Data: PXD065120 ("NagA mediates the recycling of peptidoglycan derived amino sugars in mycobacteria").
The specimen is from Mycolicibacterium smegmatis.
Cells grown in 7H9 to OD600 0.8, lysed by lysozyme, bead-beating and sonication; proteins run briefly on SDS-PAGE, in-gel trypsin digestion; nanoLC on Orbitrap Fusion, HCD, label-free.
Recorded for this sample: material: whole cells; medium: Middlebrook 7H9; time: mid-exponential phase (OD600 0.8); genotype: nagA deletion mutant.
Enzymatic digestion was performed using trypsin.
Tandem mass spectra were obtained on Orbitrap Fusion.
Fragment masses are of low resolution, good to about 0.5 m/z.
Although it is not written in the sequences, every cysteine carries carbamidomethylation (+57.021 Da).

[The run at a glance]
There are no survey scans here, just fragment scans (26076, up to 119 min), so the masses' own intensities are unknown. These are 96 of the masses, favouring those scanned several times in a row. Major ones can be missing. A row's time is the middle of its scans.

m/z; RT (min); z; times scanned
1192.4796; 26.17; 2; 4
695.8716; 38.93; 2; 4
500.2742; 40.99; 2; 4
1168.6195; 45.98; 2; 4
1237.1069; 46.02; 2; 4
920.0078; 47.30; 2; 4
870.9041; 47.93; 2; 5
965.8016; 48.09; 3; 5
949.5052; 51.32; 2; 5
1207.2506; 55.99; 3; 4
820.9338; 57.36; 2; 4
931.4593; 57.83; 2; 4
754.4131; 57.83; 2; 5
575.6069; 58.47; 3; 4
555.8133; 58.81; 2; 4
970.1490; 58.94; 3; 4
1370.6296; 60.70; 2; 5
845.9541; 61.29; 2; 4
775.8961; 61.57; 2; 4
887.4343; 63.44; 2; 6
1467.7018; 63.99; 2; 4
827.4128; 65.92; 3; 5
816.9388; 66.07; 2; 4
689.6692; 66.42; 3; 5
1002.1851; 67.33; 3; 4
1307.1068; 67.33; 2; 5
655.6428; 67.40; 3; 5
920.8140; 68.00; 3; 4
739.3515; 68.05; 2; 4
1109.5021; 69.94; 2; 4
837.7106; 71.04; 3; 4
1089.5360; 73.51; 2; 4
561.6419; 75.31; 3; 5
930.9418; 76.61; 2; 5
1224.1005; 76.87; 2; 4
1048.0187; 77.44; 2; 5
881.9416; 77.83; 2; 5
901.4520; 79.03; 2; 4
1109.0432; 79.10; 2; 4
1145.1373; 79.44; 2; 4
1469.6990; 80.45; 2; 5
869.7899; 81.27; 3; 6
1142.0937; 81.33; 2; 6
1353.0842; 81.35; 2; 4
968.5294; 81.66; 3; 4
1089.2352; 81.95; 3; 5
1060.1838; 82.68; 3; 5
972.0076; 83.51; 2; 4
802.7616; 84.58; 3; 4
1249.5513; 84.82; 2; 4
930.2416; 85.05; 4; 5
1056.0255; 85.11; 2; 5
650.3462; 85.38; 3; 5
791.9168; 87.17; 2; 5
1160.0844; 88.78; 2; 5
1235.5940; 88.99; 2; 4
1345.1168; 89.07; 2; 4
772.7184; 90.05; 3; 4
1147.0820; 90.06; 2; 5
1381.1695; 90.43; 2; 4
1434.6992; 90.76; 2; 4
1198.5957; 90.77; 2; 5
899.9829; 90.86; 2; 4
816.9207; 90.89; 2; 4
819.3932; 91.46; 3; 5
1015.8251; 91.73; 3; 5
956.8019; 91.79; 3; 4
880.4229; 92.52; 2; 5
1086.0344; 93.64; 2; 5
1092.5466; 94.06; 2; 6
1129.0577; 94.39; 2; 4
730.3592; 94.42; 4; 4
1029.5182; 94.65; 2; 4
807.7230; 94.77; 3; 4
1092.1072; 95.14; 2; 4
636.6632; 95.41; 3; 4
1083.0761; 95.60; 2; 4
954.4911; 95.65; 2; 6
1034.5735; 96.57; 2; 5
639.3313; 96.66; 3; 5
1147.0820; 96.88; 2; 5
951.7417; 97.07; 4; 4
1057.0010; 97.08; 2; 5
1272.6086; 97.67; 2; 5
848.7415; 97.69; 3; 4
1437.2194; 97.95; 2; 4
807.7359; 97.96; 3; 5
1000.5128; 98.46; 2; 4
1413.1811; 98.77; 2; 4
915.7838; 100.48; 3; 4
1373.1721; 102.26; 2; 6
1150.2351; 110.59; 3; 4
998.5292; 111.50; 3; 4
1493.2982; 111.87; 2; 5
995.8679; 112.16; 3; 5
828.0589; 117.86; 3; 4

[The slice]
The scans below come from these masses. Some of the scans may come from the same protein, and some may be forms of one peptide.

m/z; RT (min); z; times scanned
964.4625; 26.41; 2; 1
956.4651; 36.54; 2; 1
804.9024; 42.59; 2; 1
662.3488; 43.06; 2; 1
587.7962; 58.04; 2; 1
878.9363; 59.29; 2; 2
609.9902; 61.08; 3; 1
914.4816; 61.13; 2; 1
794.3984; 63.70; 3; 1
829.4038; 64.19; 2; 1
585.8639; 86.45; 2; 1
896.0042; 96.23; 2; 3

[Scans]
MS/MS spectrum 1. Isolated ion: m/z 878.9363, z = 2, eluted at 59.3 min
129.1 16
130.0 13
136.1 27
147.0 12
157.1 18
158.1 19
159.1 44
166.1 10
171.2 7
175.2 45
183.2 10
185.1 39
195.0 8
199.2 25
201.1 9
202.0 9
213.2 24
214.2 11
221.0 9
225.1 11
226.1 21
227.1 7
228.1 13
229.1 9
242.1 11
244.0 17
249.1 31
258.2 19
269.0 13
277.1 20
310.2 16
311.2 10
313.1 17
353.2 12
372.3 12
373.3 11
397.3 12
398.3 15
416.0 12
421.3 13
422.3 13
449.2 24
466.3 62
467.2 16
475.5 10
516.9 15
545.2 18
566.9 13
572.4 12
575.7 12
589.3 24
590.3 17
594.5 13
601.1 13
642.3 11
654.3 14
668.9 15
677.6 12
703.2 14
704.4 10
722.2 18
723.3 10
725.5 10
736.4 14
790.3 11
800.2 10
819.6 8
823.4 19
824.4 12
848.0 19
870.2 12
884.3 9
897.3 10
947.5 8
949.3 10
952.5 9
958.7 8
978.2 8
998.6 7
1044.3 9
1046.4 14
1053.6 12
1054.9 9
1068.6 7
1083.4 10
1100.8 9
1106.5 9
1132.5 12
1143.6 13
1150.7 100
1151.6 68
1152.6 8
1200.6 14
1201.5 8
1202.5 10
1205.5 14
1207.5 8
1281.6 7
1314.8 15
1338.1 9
Fragment ions: y12 1150.7, y12 isotope 1151.6, y4 466.3, y1 175.2, W immonium 159.1, a2 249.1, y4-NH3 449.2, b5-H2O 589.3, b2 277.1, y1-NH3 158.1, y9 823.4, y1-H2O 157.1, y4 isotope 467.2, y13++ 668.9, y8 736.4, b4 421.3, y9 isotope 824.4, p-H2O++ 870.2, y11 1053.6, b6 704.4, b12-H2O 1202.5, y10 952.5
Possible sequences:
#1 YLGSWPTESAAGAPPPR (secure)
Source protein: Prephenate dehydratase (pheA, A0R643)

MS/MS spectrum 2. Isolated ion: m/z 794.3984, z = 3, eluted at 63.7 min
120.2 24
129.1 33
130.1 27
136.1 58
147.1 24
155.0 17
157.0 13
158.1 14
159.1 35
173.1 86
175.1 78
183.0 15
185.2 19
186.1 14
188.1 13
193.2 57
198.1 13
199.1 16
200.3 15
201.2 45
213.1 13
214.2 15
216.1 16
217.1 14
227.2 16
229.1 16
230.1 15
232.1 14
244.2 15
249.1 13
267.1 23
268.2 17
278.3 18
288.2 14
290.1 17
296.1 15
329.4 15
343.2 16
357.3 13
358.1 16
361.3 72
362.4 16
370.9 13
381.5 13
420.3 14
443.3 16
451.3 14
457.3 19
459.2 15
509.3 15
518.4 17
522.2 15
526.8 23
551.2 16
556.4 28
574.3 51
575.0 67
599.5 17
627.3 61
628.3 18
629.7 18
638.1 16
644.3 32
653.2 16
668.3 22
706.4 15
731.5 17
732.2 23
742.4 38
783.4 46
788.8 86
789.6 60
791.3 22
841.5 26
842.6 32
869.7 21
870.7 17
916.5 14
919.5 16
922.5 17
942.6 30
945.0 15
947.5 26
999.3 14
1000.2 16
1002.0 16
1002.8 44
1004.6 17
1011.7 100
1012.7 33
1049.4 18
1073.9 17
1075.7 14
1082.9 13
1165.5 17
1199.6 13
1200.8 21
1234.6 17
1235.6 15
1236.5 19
Fragment ions: p-H2O+++ 788.8, y1 175.1, y3 361.3, y10++ 574.3, y6 644.3, y8 947.5, F immonium 120.2, y13++ 732.2, y7 791.3, b15++ 869.7, b11 1234.6, b8 919.5, y3-H2O 343.2, y3 isotope 362.4, b2 216.1, b2-NH3 199.1, y2-H2O 244.2, b11 isotope 1235.6, y4-NH3 459.2, y1-NH3 158.1, b2-H2O 198.1, a2 188.1
Possible sequences:
#1 QSFATIRDEADLSRFPADVSR (probable)
Source protein: Precorrin-8X methylmutase (MSMEG_3872, A0QZ25)

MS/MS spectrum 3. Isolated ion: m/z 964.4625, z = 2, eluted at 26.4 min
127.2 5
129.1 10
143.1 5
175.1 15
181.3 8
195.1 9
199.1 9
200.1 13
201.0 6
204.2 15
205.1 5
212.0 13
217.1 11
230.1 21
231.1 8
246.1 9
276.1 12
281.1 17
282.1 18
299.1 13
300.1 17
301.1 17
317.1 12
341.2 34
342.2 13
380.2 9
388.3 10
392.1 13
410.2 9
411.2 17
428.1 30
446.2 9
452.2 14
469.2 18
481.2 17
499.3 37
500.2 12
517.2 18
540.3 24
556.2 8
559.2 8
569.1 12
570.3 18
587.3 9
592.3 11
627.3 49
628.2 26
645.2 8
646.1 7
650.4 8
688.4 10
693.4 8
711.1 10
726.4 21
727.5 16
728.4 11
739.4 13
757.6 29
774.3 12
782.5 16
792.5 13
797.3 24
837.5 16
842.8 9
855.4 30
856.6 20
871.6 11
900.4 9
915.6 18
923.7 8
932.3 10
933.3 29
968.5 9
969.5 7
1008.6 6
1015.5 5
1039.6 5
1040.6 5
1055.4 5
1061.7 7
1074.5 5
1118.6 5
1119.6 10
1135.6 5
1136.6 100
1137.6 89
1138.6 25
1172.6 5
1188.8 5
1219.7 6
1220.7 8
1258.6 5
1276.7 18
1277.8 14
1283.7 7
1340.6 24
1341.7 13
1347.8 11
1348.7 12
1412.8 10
Fragment ions: y11 1136.6, y11 isotope 1137.6, y6 627.3, b5-H2O 499.3, y3 341.2, y8 855.4, b4-H2O 428.1, y5 540.3, y13 1340.6, y7 726.4, y17++ 856.6, b5 517.2, b6-H2O 570.3, y4 469.2, b3-H2O 300.1, y2 204.2, y4-NH3 452.2, y13 isotope 1341.7, b8-H2O 774.3, b2 217.1, y1-H2O 129.1, b2-H2O 199.1, y9 968.5, b4 446.2, b7 645.2, y9 isotope 969.5, y11-H2O 1118.6, y10 1039.6, b11-H2O 1055.4
Possible sequences:
#1 ESTQAAGM[Oxidation]PAIEVSAQHGK (secure)
Source protein: O-methyltransferase (MSMEI_0217, I7FCR3)

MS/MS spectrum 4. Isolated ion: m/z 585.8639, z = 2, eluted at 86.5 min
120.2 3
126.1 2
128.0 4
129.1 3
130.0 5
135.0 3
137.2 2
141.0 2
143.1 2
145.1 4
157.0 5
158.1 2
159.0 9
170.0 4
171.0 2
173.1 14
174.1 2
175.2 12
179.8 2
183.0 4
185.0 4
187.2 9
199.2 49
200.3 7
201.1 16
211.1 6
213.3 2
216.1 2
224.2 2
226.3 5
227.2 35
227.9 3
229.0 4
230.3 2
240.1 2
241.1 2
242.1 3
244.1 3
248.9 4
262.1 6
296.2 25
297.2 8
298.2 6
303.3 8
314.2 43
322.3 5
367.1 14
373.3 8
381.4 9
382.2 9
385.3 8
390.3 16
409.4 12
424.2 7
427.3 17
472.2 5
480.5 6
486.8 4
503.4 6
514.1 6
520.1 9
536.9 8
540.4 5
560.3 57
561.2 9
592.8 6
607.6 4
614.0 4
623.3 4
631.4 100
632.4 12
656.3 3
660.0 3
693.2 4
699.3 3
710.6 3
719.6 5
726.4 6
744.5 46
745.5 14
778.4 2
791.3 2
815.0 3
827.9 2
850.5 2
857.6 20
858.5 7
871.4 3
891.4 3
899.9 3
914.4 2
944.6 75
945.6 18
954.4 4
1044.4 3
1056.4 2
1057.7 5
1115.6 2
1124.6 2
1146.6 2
Fragment ions: y7 631.4, y10 944.6, y6 560.3, a2 199.2, y8 744.5, b3 314.2, b2 227.2, b3-H2O 296.2, y9 857.6, y10 isotope 945.6, b4 427.3, y4 390.3, y8 isotope 745.5, b4-H2O 409.4, y7 isotope 632.4, y1 175.2, y6 isotope 561.2, y3 303.3, y9 isotope 858.5, y5 503.4, y8-H2O 726.4, b5 540.4, y11 1057.7
Possible sequences:
#1 LLSLLAGISGAR (secure)
Source protein: O-methyltransferase (MSMEI_0217, I7FCR3)

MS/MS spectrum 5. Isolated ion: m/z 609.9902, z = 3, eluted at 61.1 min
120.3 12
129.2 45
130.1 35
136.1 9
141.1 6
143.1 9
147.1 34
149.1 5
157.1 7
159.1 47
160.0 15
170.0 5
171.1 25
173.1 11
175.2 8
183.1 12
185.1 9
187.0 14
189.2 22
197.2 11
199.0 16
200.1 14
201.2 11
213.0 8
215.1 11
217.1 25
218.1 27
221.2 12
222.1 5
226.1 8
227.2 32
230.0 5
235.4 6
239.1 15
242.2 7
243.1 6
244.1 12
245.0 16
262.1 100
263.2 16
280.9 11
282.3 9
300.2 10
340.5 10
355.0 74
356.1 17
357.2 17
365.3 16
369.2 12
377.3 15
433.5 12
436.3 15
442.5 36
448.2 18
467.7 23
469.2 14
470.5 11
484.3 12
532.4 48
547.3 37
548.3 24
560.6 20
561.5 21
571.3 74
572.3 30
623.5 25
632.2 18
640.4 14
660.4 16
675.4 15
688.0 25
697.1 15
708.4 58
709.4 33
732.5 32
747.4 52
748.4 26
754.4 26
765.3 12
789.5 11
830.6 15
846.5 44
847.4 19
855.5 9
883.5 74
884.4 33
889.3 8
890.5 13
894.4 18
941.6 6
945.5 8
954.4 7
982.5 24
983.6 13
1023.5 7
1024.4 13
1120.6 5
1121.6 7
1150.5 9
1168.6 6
Fragment ions: y2 262.1, b8 883.5, y7 747.4, b10-H2O++ 532.4, y8 846.5, y5 547.3, b8++ 442.5, b8 isotope 884.4, y7 isotope 748.4, b7 754.4, y13++ 688.0, b9 982.5, y3++ 189.2, y8 isotope 847.4, y4 448.2, b3 357.2, y6 660.4, y3 377.3, b4-H2O 436.3, b6 640.4, b9 isotope 983.6, b2 244.1, y9 945.5, y1 175.2, b2-H2O 226.1, y1-H2O 157.1, b11 1168.6
Possible sequences:
#1 SRLPADNEVVSLVADSR (secure)
Source protein: Precorrin-8X methylmutase (MSMEG_3872, A0QZ25)

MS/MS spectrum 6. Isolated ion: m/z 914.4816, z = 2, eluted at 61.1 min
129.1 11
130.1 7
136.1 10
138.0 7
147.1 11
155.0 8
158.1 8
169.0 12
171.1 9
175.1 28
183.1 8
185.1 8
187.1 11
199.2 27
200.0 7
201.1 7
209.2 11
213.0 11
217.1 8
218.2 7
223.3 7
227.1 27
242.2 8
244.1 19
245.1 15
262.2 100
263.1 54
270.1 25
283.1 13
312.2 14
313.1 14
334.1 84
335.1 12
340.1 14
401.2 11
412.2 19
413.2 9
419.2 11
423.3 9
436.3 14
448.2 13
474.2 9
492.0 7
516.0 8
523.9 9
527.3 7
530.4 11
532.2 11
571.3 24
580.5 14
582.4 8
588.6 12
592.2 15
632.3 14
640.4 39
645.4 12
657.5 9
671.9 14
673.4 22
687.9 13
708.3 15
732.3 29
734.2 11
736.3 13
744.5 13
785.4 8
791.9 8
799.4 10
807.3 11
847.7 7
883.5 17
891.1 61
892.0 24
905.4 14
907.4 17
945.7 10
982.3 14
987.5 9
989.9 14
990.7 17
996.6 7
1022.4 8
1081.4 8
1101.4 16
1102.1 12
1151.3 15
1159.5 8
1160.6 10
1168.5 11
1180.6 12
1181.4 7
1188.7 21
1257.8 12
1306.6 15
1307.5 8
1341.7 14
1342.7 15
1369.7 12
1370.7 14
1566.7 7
Same neutral mass as scan 5, at another charge and at about the same time. Shared peaks include that scan's b2, b6, b8, b11, y1, y2, y4 and y13++.
Fragment ions: y2 262.2, b6 640.4, y1 175.1, b2-NH3 227.1, y11 1188.7, b2 244.1, b8 883.5, p-H2O++ 905.4, b4-H2O 436.3, y4 448.2, y13++ 687.9, b7-H2O or y14++ 736.3, b11 1168.5, b10 1081.4, b9++ 492.0
Possible sequences:
#1 SRLPADNEVVSLVADSR (secure)
Source protein: Precorrin-8X methylmutase (MSMEG_3872, A0QZ25)

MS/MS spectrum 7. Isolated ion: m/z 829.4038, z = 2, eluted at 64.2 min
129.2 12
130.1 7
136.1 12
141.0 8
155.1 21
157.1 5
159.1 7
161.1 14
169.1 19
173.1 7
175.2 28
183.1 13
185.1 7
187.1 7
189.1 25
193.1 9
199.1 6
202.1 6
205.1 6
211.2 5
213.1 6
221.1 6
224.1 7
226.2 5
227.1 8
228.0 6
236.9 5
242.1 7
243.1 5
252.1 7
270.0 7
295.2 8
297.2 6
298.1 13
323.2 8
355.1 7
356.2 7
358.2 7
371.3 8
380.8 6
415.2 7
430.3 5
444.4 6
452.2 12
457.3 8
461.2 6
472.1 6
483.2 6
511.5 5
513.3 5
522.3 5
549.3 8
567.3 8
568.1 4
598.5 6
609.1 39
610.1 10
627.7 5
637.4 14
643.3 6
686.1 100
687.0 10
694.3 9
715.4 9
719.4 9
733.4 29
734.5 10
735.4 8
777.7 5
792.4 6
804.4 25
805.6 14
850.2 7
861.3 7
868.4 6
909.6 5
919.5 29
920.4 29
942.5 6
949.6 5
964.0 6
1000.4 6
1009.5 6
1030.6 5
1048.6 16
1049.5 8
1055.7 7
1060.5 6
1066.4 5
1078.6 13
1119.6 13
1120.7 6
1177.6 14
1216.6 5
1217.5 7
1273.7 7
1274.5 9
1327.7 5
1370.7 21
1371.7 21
Fragment ions: y14++ 686.1, y12++ 609.1, y7 733.4, y9 919.5, y1 175.2, y8 804.4, b2 189.1, y14 isotope 1371.7, y14 1370.7, y10 1048.6, y13++ 637.4, a2 161.1, y8 isotope 805.6, y11 1119.6, y7 isotope 734.5, y7-H2O 715.4, y10 isotope 1049.5, y3 371.3, y13 1273.7, y11 isotope 1120.7, y12 1216.6, y1-H2O 157.1, y10-H2O 1030.6
Possible sequences:
#1 GMVPGPAEDAGGFTPVR (secure)
Source protein: Prephenate dehydratase (pheA, A0R643)

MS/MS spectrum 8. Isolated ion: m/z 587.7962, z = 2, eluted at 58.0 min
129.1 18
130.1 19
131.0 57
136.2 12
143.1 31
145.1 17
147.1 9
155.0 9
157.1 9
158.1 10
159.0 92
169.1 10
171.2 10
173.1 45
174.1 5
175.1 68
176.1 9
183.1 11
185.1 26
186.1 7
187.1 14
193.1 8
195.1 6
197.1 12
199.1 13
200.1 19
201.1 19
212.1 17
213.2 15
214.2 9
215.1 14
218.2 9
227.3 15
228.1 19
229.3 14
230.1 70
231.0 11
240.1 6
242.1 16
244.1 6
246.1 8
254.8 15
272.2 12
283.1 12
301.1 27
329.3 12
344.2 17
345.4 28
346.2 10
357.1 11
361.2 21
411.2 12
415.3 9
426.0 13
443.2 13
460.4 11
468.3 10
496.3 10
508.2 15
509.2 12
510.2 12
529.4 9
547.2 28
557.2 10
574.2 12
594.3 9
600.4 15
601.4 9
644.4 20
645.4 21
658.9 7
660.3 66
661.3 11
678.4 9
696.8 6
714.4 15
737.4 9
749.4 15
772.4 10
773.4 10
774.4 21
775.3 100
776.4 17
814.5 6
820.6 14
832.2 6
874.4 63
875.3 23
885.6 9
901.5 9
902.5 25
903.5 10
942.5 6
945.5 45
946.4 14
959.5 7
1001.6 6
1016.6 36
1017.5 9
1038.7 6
Fragment ions: y6 775.3, b3 230.1, y1 175.1, y5 660.3, y7 874.4, a2 131.0, y8 945.5, y9 1016.6, y4 547.2, b4 301.1, y7 isotope 875.3, y3 361.2, b3-H2O 212.1, y6 isotope 776.4, y8 isotope 946.4, b4-H2O 283.1, y5 isotope 661.3, y1-NH3 158.1, y9 isotope 1017.5, y1-H2O 157.1, b8 814.5
Possible sequences:
#1 SAAAVDLWADR (secure)
Source protein: Precorrin-8X methylmutase (MSMEG_3872, A0QZ25)

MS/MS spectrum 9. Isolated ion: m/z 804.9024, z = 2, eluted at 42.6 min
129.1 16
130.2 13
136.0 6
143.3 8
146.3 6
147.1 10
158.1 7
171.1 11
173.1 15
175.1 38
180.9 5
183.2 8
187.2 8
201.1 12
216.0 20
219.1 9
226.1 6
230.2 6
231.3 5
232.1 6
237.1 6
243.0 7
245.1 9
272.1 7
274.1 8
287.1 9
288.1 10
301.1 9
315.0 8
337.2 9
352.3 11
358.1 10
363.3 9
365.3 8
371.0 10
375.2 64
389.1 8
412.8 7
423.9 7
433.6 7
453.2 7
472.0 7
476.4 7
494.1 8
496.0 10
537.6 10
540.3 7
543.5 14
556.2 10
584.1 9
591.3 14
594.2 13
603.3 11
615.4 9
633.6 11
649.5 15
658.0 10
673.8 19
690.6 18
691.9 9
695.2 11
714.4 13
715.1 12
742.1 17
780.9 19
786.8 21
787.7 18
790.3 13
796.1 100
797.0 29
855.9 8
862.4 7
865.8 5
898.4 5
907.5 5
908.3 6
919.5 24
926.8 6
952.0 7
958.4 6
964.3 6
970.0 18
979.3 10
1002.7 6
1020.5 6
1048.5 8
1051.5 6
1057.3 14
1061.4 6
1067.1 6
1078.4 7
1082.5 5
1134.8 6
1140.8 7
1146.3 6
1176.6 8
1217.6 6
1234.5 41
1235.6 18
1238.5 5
Against scan 2, the neutral mass is about 772.38 Da lighter. Recurring here: scan 2's b2, b8, b11 and y1.
Fragment ions: p-H2O++ 796.1, y3 375.2, b11 1234.5, y1 175.1, b8 919.5, b2 216.0, b11 isotope 1235.6, y3-NH3 358.1, b3 363.3, y2-NH3 245.1, b9 1048.5, y1-NH3 158.1, b11-NH3 1217.6, a9 1020.5
Possible sequences:
#1 QSFATIRDEADLSR (secure)
Source protein: Precorrin-8X methylmutase (MSMEG_3872, A0QZ25)

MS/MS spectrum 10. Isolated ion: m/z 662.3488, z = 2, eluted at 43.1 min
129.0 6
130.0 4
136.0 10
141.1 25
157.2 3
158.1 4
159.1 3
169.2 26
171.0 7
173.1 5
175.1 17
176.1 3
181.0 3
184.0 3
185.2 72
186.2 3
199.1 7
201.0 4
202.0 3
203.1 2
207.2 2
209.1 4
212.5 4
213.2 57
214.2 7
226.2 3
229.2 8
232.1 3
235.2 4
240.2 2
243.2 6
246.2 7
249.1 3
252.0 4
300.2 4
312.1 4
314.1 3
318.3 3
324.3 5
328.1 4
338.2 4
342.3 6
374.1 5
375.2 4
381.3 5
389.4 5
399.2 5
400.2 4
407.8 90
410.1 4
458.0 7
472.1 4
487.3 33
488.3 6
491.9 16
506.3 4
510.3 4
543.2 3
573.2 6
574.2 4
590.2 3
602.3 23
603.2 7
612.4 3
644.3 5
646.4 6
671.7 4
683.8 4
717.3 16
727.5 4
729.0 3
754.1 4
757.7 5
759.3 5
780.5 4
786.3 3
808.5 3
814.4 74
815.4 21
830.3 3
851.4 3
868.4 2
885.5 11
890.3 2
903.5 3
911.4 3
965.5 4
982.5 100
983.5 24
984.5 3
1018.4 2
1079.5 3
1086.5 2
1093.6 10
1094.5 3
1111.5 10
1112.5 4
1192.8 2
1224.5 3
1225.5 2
Fragment ions: y9 982.5, y7++ 407.8, y7 814.4, a2 185.2, b2 213.2, y4 487.3, y9 isotope 983.5, y5 602.3, y7 isotope 815.4, y1 175.1, y9++ 491.9, y6 717.3, y8 885.5, y10-H2O 1093.6, y10 1111.5, y2 246.2, y5 isotope 603.2, y4 isotope 488.3, b3 342.3, y3 374.1, b3-H2O 324.3, b5 510.3, y10 isotope 1112.5, y1-NH3 158.1, y9-NH3 965.5, y11 1224.5, y11 isotope 1225.5, y8-NH3 868.4
Possible sequences:
#1 VLEPAPDDLQAR (secure)
Source protein: O-methyltransferase (MSMEI_0217, I7FCR3)

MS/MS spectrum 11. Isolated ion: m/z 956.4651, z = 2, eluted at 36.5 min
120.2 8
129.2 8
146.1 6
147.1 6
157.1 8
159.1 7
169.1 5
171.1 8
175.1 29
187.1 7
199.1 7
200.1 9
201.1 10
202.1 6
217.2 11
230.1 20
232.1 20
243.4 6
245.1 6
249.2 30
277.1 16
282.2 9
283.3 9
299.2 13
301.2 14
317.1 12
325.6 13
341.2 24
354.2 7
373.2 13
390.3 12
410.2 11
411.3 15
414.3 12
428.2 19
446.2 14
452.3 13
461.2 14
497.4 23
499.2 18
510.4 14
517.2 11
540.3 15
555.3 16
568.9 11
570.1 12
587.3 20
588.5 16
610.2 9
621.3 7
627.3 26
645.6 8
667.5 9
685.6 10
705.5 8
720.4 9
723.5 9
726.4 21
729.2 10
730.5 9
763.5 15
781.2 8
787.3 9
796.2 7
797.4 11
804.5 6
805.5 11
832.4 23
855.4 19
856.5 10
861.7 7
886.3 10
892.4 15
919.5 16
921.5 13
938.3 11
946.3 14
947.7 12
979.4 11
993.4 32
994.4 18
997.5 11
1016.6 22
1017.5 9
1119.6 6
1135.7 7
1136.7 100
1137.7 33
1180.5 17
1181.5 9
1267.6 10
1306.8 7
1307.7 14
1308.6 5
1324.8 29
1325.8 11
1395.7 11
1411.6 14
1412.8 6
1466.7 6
Compared with scan 3, this peptide measures about 15.99 Da lighter. The peaks in common include scan 3's b2, b4, b5, y3, y5, y7 and y11. Shifted by that mass: that scan's y13 to 1324.8.
Fragment ions: y11 1136.7, y11 isotope 1137.7, y13 1324.8, y6 or b7-H2O 627.3, y3 341.2, y7 726.4, b4-H2O 428.2, y8 or b9-H2O 855.4, b5-H2O 499.2, y5 540.3, b4 446.2, y13-NH3 1307.7, y4-NH3 452.3, p-H2O++ 947.7, y14 1395.7, b5 517.2, y13 isotope 1325.8, y11++ 568.9, b2 217.2, y12 or b13-H2O 1267.6, y1-H2O 129.2, y13-H2O 1306.8, b2-H2O 199.1, y2-NH3 187.1, y11-NH3 1119.6, y15 1466.7, y13-NH3 isotope 1308.6
Possible sequences:
#1 ESTQAAGMPAIEVSAQHGK (secure)
Source protein: O-methyltransferase (MSMEI_0217, I7FCR3)

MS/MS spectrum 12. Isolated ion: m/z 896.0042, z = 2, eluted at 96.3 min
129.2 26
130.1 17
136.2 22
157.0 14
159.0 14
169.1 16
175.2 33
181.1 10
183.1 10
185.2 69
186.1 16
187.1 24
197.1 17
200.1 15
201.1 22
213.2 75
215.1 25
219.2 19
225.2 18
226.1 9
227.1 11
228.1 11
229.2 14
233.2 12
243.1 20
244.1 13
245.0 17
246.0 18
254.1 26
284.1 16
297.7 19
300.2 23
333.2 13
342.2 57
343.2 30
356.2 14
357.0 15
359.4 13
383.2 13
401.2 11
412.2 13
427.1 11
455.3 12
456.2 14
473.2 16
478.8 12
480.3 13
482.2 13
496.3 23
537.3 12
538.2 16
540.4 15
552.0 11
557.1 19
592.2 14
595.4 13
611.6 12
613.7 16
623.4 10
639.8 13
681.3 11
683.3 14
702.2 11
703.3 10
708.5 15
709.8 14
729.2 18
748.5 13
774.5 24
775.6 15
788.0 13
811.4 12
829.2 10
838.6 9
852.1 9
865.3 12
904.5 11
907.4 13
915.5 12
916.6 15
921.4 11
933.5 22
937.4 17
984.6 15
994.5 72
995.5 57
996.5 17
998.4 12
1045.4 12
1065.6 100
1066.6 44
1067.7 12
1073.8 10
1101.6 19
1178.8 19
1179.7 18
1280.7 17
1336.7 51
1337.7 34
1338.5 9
Fragment ions: y10 1065.6, b2 213.2, y9 994.5, a2 185.2, y9 isotope 995.5, b3 342.2, y13 1336.7, y10 isotope 1066.6, y13 isotope 1337.7, y1 175.2, y7 774.5, Y immonium 136.2, y11 1178.8, y11 isotope 1179.7, y2 246.0, y8 937.4, y4 473.2, b7-H2O 708.5, y7 isotope 775.6, y2-NH3 229.2, y3 359.4, b6-H2O 595.4, b4 455.3
Possible sequences:
#1 VLEIGTLAGYSTINLAR (secure)
Source protein: O-methyltransferase (MSMEI_0217, I7FCR3)

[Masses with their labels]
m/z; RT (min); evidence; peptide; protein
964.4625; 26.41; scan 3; ESTQAAGM[Oxidation]PAIEVSAQHGK; O-methyltransferase (I7FCR3)
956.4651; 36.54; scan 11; ESTQAAGMPAIEVSAQHGK; O-methyltransferase (I7FCR3)
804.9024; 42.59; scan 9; QSFATIRDEADLSR; Precorrin-8X methylmutase (A0QZ25)
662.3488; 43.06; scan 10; VLEPAPDDLQAR; O-methyltransferase (I7FCR3)
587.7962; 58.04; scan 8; SAAAVDLWADR; Precorrin-8X methylmutase (A0QZ25)
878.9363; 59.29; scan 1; YLGSWPTESAAGAPPPR; pheA
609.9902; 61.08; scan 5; SRLPADNEVVSLVADSR; Precorrin-8X methylmutase (A0QZ25)
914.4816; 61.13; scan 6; SRLPADNEVVSLVADSR; Precorrin-8X methylmutase (A0QZ25)
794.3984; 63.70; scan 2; QSFATIRDEADLSRFPADVSR; Precorrin-8X methylmutase (A0QZ25)
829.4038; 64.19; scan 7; GMVPGPAEDAGGFTPVR; pheA
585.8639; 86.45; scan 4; LLSLLAGISGAR; O-methyltransferase (I7FCR3)
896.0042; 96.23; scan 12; VLEIGTLAGYSTINLAR; O-methyltransferase (I7FCR3)

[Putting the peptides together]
- Scans 1 and 7: 2 peptides of Prephenate dehydratase (pheA, A0R643). These scans cover residues 25-41 and 276-292 of its 310 residues.
- Scans 2, 5, 6, 8 and 9: 4 peptides of Precorrin-8X methylmutase (MSMEG_3872, A0QZ25). These scans cover residues 14-34, 86-102 and 115-125 of its 208 residues.
- Scans 3, 4, 10, 11 and 12: 4 peptides of O-methyltransferase (MSMEI_0217, I7FCR3). These scans cover residues 27-57, 59-75 and 170-181 of its 218 residues.